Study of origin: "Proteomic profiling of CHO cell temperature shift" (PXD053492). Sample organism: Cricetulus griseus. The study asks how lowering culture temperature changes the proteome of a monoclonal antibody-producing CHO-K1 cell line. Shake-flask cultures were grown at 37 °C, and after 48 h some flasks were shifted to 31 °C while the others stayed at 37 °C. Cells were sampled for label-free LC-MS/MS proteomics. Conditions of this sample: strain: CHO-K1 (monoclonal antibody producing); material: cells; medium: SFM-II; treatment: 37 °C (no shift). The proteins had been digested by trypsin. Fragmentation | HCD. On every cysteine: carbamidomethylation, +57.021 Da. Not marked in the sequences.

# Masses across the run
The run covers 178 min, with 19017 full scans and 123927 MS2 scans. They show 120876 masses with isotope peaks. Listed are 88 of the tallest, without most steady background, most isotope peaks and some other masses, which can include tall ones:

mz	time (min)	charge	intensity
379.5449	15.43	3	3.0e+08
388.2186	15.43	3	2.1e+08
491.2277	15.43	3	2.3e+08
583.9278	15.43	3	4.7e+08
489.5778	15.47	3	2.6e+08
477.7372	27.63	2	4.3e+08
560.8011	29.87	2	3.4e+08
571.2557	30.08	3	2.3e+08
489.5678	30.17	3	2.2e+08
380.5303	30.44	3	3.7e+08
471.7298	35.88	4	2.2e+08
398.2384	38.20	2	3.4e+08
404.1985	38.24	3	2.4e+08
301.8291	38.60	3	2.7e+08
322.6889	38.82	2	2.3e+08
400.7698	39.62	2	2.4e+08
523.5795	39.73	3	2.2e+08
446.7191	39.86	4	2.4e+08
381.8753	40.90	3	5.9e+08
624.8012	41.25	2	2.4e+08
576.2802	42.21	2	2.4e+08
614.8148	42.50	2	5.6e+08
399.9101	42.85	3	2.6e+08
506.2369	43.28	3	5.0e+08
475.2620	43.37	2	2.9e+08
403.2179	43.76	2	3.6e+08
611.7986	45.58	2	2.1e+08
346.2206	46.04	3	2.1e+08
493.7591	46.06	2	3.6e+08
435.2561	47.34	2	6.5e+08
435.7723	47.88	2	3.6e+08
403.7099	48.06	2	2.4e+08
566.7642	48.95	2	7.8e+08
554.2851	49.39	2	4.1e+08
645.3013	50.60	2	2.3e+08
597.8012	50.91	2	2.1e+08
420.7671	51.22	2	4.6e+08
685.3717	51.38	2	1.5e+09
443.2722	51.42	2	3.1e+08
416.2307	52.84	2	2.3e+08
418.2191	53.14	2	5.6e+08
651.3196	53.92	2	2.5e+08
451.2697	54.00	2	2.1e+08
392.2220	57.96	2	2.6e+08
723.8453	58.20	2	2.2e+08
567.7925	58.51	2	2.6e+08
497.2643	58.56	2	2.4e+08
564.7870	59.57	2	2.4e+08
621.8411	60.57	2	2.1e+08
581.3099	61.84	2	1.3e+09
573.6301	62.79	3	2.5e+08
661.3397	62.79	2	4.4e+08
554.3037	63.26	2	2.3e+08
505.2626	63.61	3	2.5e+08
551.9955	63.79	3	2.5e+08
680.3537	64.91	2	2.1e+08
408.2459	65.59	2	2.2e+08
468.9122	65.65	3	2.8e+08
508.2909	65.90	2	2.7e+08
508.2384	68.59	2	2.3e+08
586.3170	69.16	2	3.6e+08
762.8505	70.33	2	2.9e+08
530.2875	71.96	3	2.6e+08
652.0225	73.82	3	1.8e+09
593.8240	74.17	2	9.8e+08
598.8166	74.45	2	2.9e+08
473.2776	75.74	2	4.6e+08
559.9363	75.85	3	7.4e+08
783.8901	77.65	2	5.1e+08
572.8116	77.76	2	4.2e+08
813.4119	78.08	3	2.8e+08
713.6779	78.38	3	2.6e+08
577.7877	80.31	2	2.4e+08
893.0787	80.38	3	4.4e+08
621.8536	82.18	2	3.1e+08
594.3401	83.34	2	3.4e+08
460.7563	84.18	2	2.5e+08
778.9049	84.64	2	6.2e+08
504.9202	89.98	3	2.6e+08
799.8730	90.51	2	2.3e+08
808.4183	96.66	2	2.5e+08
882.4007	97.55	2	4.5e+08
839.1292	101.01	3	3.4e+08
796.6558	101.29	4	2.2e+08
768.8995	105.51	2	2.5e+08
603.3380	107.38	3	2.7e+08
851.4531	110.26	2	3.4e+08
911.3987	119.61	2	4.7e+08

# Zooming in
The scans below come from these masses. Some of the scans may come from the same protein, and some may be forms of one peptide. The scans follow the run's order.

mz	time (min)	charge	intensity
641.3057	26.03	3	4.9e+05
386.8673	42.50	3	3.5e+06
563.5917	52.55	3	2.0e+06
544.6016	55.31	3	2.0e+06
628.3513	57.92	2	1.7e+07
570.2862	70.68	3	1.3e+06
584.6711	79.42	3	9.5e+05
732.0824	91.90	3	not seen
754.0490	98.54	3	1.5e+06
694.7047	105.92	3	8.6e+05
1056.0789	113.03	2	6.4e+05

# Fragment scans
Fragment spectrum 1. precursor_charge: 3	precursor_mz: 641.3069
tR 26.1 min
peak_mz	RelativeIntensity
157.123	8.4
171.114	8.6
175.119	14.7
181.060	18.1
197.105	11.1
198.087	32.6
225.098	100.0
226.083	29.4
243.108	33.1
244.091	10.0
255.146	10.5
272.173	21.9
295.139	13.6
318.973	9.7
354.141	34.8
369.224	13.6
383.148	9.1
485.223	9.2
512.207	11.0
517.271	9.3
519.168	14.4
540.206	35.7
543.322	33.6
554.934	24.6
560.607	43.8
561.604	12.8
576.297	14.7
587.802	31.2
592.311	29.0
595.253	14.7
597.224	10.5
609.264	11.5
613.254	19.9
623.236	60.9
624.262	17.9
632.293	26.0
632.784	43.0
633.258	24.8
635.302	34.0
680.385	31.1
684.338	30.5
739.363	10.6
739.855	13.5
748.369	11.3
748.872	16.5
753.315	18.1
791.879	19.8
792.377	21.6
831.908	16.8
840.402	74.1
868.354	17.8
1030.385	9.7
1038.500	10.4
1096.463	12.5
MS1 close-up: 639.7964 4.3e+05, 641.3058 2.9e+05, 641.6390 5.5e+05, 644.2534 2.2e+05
Best match: QNPSQSENTQQHGTLPR (confidence 99%)
Peak labels:
m/z 175.119: y1+
m/z 272.173: y2+
m/z 543.322: y5+
m/z 680.385: y6+
m/z 576.297: y10++
m/z 684.338: y12++
m/z 748.369: y13++
m/z 791.879: y14++
m/z 840.402: y15++
m/z 560.607: y15+++
m/z 243.108: b2+
m/z 255.146: y2-NH3+
m/z 739.363: y13-H2O++
m/z 739.855: y13-NH3++
m/z 831.908: y15-NH3++
m/z 225.098: b2-H2O+
m/z 226.083: b2-NH3+
m/z 624.262: b6-H2O+
m/z 753.315: b7-H2O+
m/z 868.354: b8-NH3+
m/z 1096.463: b10-H2O+
m/z 635.302: precursor-H2O+++
m/z 244.091: internal-EN
m/z 748.872: y13++ M+1
m/z 792.377: y14++ M+1

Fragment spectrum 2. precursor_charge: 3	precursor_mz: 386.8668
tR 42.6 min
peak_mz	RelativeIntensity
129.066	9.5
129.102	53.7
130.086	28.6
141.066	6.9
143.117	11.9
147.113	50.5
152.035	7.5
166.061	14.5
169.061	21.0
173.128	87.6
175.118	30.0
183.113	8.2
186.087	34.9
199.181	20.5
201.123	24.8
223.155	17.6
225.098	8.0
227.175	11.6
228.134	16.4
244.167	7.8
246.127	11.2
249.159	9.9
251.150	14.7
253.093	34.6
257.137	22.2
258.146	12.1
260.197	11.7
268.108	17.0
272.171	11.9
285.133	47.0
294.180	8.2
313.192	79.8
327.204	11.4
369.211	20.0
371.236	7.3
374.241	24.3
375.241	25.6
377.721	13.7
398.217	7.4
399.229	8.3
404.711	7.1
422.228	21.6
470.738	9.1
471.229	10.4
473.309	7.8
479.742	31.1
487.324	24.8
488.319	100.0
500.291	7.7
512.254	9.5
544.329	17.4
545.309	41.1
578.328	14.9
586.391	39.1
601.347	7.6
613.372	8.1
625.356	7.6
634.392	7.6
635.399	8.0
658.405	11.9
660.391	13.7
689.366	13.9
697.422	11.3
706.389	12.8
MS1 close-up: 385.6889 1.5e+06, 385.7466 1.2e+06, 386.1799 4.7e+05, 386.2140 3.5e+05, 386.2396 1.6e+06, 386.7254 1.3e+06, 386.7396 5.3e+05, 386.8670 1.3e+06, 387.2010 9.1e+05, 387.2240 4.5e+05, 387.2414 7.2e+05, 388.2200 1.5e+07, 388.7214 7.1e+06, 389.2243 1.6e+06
Best match: SLDHQGINFK (confidence 98%)
Peak labels:
m/z 147.113: y1+
m/z 294.180: y2+
m/z 578.328: y5+
m/z 706.389: y6+
m/z 422.228: y7++
m/z 479.742: y8++
m/z 201.123: b2+
m/z 129.102: y1-H2O+
m/z 130.086: y1-NH3+
m/z 689.366: y6-NH3+
m/z 470.738: y8-H2O++
m/z 471.229: y8-NH3++
m/z 183.113: b2-H2O+
m/z 173.128: a2+

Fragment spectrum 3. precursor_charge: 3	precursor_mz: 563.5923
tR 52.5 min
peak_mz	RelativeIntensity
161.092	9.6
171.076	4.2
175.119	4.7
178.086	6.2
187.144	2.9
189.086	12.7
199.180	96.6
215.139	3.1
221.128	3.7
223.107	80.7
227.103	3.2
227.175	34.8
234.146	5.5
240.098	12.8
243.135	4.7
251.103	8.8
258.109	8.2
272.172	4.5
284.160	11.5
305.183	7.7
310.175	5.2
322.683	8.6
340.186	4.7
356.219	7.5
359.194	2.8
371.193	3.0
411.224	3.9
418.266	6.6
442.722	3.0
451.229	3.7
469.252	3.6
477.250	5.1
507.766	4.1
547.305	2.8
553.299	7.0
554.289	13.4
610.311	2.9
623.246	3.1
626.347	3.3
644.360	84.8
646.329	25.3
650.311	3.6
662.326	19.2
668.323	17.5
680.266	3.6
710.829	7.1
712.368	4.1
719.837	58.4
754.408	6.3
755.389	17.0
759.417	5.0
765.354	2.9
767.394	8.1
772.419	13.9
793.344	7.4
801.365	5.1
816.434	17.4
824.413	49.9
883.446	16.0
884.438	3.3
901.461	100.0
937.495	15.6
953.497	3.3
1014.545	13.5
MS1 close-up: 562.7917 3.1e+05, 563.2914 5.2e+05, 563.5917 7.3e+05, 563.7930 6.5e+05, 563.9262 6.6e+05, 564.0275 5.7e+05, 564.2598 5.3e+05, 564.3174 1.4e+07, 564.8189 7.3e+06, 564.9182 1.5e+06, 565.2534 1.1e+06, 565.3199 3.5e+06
Best match: SYDSEGPHGLPYNPR (confidence 99%)
Peak labels:
m/z 175.119: y1+
m/z 272.172: y2+
m/z 646.329: y5+
m/z 759.417: y6+
m/z 816.434: y7+
m/z 953.497: y8+
m/z 477.250: y8++
m/z 554.289: y10++
m/z 662.326: y12++
m/z 719.837: y13++
m/z 801.365: y14++
m/z 251.103: b2+
m/z 710.829: y13-H2O++
m/z 223.107: a2+

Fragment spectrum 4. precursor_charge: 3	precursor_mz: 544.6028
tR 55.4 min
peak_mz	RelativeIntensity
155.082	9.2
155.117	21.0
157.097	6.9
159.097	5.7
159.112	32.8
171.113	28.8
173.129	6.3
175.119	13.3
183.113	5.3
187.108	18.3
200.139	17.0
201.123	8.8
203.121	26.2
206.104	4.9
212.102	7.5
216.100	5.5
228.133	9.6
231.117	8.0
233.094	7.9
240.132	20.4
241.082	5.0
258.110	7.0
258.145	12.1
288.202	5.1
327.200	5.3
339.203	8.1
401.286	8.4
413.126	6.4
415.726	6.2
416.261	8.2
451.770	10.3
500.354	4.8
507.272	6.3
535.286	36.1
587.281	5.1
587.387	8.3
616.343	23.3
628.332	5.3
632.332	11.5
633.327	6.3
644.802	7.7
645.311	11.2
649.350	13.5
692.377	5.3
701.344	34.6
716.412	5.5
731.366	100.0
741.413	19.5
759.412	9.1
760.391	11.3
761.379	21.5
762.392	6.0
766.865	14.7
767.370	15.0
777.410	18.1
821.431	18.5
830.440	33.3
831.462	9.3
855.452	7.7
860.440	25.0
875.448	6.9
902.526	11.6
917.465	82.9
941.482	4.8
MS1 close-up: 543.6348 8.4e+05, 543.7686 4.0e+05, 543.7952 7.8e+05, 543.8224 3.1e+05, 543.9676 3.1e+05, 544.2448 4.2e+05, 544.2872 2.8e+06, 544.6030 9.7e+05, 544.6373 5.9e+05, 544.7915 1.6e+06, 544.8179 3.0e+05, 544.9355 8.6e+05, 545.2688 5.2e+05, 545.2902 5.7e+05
Best match: VMLDQSHGSAVFQGR (confidence 90%)
Peak labels:
m/z 175.119: y1+
m/z 507.272: y4+
m/z 821.431: y8+
m/z 644.802: y12++
m/z 701.344: y13++
m/z 766.865: y14++
m/z 231.117: b2+
m/z 587.281: b5+
m/z 203.121: a2+
m/z 767.370: y14++ M+1

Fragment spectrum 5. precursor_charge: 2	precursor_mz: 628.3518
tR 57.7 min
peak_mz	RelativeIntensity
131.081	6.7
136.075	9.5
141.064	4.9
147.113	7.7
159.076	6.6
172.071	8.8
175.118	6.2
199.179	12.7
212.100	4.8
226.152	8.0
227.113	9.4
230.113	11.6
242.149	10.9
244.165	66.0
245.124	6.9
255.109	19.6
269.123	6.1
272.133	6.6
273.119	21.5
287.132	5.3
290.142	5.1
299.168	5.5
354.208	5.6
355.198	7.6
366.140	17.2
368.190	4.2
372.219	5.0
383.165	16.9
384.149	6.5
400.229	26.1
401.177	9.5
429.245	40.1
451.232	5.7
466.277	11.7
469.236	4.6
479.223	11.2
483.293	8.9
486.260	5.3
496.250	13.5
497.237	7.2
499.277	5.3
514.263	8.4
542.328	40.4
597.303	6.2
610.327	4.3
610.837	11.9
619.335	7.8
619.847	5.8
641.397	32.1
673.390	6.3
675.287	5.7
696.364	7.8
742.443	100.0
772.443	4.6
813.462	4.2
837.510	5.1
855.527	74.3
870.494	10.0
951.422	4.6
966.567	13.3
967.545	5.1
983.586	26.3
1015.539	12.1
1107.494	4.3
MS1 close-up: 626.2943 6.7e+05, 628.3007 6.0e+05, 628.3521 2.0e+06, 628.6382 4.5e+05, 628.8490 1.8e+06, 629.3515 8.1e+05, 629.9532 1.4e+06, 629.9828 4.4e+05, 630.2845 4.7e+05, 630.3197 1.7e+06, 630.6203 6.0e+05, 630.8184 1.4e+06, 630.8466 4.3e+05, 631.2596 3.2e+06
Best match: GSQLGPIHPPPR (confidence 65%)
Peak labels:
m/z 175.118: y1+
m/z 466.277: y4+
m/z 870.494: y8+
m/z 983.586: y9+
m/z 273.119: b3+
m/z 255.109: b3-H2O+
m/z 368.190: b4-H2O+
m/z 245.124: a3+

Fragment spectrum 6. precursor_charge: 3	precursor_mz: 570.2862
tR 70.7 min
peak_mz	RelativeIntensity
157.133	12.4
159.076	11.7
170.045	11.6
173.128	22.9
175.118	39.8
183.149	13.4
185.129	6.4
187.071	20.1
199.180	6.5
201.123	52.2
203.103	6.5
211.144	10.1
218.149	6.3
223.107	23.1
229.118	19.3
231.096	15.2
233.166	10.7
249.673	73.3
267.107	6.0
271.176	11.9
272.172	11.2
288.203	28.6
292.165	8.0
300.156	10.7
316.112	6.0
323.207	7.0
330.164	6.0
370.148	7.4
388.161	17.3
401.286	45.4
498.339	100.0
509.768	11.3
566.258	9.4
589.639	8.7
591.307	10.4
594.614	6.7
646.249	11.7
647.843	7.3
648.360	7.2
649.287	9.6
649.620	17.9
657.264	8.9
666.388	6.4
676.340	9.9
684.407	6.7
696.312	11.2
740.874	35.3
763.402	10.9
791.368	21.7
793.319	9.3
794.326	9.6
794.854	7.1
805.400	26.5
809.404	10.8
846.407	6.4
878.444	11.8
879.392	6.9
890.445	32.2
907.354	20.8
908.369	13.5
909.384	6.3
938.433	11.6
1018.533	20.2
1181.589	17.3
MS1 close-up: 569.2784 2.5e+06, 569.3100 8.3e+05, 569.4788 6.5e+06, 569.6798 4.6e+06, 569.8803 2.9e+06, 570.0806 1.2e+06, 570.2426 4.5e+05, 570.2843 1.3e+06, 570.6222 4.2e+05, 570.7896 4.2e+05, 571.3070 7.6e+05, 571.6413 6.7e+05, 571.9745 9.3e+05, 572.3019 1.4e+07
Best match: VEGEIYKVDEQMLR (confidence 99%)
Peak labels:
m/z 175.118: y1+
m/z 288.203: y2+
m/z 676.340: y5+
m/z 791.368: y6+
m/z 890.445: y7+
m/z 1018.533: y8+
m/z 509.768: y8++
m/z 1181.589: y9+
m/z 591.307: y9++
m/z 647.843: y10++
m/z 740.874: y12++
m/z 805.400: y13++
m/z 229.118: b2+
m/z 271.176: y2-NH3+
m/z 330.164: y5-NH3++
m/z 201.123: a2+
m/z 300.156: internal-GEI
m/z 316.112: internal-EGE
Another precursor seems to contribute: SYHEEFNPPKEPMKDDITGEPLIR/5 at m/z 569.28, with b3+ 388.161, y3+ 401.286, y4+ 498.339, b5+ 646.249, y6+ 684.407, b7+ 907.354

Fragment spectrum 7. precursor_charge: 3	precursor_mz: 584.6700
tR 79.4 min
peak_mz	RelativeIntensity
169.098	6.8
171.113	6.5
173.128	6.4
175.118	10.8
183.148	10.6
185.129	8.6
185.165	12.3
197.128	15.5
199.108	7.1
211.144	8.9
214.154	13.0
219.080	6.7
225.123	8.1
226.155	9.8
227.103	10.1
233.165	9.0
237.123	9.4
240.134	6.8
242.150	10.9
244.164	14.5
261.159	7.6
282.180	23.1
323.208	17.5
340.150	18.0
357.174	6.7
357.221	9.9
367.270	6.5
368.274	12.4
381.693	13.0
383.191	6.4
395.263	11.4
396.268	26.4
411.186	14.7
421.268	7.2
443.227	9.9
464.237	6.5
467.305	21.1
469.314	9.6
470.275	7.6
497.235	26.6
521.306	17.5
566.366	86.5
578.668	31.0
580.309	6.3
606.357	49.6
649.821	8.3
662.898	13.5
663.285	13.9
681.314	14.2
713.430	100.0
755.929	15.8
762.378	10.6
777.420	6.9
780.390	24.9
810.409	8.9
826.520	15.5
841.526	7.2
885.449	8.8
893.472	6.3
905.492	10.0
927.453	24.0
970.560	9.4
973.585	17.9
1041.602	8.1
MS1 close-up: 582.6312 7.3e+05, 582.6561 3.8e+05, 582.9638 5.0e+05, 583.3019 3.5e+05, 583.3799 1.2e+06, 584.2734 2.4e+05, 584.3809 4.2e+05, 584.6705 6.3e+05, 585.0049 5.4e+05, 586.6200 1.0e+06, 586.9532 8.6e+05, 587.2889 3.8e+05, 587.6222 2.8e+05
Best match: QLDALGLAEKPQLVTR (confidence 99%)
Peak labels:
m/z 175.118: y1+
m/z 713.430: y6+
m/z 357.221: y6++
m/z 841.526: y7+
m/z 421.268: y7++
m/z 970.560: y8+
m/z 1041.602: y9+
m/z 521.306: y9++
m/z 606.357: y11++
m/z 662.898: y12++
m/z 755.929: y14++
m/z 242.150: b2+
m/z 357.174: b3+
m/z 225.123: b2-NH3+
m/z 340.150: b3-NH3+
m/z 411.186: b4-NH3+
m/z 580.309: b6-H2O+
m/z 893.472: b9-H2O+
m/z 214.154: a2+
m/z 578.668: precursor-H2O+++

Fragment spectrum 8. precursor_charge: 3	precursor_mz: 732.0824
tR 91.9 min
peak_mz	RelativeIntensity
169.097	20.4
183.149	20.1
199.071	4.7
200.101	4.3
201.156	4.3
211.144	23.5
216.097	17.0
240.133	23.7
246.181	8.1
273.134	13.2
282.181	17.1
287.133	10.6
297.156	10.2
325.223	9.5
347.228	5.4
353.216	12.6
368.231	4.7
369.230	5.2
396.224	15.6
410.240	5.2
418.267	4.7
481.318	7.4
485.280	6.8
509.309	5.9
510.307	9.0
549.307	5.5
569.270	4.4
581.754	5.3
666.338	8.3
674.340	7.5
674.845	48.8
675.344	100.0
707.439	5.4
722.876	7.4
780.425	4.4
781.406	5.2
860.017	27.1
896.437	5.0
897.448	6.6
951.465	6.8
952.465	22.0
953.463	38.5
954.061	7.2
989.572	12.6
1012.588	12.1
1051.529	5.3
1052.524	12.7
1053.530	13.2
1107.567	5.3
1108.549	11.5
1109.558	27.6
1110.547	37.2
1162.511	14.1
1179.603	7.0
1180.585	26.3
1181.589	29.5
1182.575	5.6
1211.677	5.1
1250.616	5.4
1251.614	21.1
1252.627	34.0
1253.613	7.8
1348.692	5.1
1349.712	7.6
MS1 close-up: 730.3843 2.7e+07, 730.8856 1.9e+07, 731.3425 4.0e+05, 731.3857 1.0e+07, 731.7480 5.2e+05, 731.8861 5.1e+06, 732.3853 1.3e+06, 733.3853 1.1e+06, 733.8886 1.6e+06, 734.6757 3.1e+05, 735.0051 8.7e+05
Best match: SQASTPPLSLAKPAVFIPVNR via the M+1 peak (confidence 75%)
Peak labels:
m/z 485.280: y4+
m/z 1012.588: y9+
m/z 860.017: y16++
m/z 954.061: y18++
m/z 989.572: y19++
m/z 216.097: b2+
m/z 287.133: b3+
m/z 199.071: b2-NH3+

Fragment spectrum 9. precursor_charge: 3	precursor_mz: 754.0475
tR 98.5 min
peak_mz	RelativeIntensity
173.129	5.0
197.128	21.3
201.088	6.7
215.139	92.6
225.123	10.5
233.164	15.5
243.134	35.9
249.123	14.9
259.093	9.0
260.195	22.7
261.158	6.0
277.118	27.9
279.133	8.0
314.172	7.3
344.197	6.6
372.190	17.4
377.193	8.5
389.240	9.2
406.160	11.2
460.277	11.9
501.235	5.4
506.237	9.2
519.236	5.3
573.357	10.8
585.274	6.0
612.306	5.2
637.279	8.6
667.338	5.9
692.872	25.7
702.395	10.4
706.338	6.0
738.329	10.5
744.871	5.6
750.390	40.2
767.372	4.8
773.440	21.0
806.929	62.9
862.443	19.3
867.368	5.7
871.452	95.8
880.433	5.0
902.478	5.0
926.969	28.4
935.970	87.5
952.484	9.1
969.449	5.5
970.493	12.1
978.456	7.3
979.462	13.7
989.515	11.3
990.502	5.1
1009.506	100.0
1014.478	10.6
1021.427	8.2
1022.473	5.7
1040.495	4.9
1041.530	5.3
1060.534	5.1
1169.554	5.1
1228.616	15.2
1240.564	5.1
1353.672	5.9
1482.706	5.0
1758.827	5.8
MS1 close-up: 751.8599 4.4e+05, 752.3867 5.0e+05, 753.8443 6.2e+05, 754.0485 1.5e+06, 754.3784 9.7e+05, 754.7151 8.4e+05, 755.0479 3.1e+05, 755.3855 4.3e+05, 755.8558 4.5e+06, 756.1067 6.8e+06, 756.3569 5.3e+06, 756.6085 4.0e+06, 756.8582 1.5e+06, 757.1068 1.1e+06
Best match: ELFEELDRPAASEAELAELK (confidence 99%)
Peak labels:
m/z 260.195: y2+
m/z 389.240: y3+
m/z 460.277: y4+
m/z 573.357: y5+
m/z 702.395: y6+
m/z 773.440: y7+
m/z 902.478: y8+
m/z 989.515: y9+
m/z 1060.534: y10+
m/z 692.872: y13++
m/z 750.390: y14++
m/z 806.929: y15++
m/z 871.452: y16++
m/z 935.970: y17++
m/z 1009.506: y18++
m/z 243.134: b2+
m/z 519.236: b4+
m/z 862.443: y16-H2O++
m/z 926.969: y17-H2O++
m/z 225.123: b2-H2O+
m/z 372.190: b3-H2O+
m/z 501.235: b4-H2O+
m/z 1014.478: b8-H2O+
m/z 215.139: a2+
m/z 201.088: internal-EA
m/z 233.164: internal-LF-CO
m/z 249.123: internal-FE-CO
m/z 259.093: internal-EE
m/z 261.158: internal-LF
m/z 277.118: internal-FE
m/z 314.172: internal-AEL
m/z 406.160: internal-FEE

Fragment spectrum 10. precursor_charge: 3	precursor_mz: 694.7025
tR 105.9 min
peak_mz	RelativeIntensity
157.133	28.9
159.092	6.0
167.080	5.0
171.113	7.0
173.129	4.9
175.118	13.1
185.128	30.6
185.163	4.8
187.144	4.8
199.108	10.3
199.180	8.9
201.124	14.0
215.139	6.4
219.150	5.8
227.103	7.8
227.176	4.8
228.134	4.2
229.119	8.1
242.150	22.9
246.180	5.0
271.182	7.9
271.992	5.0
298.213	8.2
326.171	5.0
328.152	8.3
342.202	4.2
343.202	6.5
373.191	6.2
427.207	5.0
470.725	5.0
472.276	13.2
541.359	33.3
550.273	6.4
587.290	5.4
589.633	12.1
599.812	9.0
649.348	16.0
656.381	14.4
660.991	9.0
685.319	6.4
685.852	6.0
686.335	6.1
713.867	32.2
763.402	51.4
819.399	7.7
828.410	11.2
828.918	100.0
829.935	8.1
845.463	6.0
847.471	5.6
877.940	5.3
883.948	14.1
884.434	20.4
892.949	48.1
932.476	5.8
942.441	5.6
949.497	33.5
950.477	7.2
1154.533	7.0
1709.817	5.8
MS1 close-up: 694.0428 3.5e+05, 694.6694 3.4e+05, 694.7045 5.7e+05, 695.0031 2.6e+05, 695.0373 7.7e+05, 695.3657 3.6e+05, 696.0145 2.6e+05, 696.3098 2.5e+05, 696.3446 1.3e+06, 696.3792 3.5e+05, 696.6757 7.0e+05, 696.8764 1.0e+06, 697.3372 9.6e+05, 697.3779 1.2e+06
Best match: ALLQMVEVVGAAEDDPLRR (confidence 99%)
Peak labels:
m/z 175.118: y1+
m/z 541.359: y4+
m/z 271.182: y4++
m/z 550.273: y10++
m/z 599.812: y11++
m/z 649.348: y12++
m/z 713.867: y13++
m/z 763.402: y14++
m/z 828.918: y15++
m/z 892.949: y16++
m/z 949.497: y17++
m/z 185.128: b2+
m/z 298.213: b3+
m/z 656.381: b6+
m/z 883.948: y16-H2O++
m/z 884.434: y16-NH3++
m/z 157.133: a2+
m/z 199.180: internal-LL-CO
m/z 201.124: internal-VE-CO
m/z 227.176: internal-LL
m/z 228.134: internal-VGA
m/z 229.119: internal-VE
m/z 242.150: internal-LQ
m/z 326.171: internal-DPL
m/z 373.191: internal-LQM

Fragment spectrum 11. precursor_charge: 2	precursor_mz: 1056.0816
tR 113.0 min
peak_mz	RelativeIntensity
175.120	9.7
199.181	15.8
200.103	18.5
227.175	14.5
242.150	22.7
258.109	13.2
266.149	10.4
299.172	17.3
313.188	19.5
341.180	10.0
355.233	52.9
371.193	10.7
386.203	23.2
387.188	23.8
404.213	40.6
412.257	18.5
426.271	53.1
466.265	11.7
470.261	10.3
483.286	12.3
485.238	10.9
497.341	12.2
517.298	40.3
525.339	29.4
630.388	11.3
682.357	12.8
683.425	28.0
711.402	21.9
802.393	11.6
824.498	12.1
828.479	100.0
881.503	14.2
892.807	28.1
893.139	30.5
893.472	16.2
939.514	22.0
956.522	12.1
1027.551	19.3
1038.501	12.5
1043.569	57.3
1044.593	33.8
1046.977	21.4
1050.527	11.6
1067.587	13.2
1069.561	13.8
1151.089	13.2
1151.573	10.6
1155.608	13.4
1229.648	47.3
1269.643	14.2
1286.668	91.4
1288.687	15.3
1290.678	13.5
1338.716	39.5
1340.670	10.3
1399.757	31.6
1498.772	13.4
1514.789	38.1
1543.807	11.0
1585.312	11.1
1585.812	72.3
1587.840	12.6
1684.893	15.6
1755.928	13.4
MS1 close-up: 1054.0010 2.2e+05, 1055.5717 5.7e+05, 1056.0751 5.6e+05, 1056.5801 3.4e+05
Best match: no confident match

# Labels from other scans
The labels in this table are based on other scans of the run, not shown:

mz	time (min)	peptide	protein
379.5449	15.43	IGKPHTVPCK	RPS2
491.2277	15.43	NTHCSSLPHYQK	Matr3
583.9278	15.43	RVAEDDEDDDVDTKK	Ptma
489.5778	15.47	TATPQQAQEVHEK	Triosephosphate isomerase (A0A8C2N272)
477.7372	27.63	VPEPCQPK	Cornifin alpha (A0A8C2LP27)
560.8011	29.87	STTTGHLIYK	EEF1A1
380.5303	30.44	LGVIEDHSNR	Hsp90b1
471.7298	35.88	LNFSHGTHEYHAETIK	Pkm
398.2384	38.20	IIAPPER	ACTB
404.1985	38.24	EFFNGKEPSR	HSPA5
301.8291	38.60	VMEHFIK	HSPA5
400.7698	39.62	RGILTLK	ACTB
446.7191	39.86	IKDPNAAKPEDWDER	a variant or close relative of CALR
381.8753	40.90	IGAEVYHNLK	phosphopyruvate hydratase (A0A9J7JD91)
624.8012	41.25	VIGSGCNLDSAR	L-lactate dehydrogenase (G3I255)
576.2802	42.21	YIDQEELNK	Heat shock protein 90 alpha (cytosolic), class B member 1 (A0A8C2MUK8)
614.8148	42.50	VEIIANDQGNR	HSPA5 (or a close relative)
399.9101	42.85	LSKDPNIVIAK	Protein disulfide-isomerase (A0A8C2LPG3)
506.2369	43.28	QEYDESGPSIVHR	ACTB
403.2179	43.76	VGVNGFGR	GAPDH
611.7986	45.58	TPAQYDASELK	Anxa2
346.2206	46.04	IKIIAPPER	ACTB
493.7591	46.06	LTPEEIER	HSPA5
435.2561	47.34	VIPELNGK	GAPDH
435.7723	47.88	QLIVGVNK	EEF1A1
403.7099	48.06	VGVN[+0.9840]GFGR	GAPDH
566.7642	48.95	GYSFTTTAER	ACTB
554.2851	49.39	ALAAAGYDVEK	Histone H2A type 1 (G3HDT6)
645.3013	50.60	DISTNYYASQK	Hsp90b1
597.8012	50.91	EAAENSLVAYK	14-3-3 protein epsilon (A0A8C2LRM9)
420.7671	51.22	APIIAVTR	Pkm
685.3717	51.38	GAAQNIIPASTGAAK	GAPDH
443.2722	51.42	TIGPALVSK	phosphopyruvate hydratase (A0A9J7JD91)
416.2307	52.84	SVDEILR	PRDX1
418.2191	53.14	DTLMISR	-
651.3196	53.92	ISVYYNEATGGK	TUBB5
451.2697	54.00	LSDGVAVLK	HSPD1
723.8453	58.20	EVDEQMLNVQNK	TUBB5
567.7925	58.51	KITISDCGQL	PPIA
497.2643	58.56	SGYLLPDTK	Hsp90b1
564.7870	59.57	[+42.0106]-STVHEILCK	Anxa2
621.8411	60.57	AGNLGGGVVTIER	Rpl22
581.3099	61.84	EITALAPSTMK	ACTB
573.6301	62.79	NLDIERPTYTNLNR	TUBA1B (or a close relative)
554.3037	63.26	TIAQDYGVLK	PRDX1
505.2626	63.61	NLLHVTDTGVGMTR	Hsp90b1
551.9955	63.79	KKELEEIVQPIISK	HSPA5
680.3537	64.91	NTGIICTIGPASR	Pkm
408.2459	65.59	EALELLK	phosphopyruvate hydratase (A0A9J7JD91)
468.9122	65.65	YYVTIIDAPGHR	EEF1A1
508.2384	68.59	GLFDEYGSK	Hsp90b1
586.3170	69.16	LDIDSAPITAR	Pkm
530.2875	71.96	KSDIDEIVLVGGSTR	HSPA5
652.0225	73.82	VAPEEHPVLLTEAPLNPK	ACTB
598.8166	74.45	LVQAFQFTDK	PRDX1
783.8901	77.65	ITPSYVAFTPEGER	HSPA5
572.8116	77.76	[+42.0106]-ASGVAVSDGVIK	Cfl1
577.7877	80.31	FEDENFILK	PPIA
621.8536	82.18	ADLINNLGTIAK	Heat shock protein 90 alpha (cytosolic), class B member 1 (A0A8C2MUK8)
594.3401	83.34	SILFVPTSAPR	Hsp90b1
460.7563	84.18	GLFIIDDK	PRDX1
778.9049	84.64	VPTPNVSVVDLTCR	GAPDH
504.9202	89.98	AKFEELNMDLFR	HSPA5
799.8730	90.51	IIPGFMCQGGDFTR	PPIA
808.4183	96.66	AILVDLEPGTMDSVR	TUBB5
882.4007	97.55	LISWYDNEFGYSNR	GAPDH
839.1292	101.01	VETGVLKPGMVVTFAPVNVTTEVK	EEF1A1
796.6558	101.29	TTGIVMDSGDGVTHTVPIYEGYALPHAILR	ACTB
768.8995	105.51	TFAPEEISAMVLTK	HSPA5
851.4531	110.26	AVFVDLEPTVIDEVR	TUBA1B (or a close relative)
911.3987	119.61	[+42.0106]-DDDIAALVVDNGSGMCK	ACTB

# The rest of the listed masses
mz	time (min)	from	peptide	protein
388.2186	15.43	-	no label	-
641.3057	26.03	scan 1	QNPSQSENTQQHGTLPR	Arhgap17
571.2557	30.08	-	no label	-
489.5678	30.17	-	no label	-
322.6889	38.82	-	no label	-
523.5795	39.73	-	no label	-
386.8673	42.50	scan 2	SLDHQGINFK	Sin3a
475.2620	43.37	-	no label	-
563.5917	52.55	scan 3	SYDSEGPHGLPYNPR	Ggact
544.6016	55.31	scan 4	VMLDQSHGSAVFQGR	Ggact
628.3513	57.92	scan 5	GSQLGPIHPPPR (uncertain)	Khsrp, if the peptide is right
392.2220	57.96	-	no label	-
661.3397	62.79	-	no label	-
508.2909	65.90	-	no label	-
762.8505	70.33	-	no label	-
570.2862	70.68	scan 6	VEGEIYKVDEQMLR	Ggact
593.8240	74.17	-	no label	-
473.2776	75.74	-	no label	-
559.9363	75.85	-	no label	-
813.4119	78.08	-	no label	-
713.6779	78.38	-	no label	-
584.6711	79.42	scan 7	QLDALGLAEKPQLVTR	Synj1
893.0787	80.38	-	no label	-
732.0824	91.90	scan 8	SQASTPPLSLAKPAVFIPVNR via the M+1 peak (uncertain)	Dhx37, if the peptide is right
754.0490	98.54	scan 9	ELFEELDRPAASEAELAELK	Dhx37
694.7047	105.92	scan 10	ALLQMVEVVGAAEDDPLRR	Slc4a2
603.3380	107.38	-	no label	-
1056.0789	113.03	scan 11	no label	-

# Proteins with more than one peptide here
- Scans 3, 4 and 6: 3 peptides of Gamma-glutamylaminecyclotransferase (Ggact, G3HGS3). These scans cover residues 19-33, 63-76 and 132-146 of its 149 residues.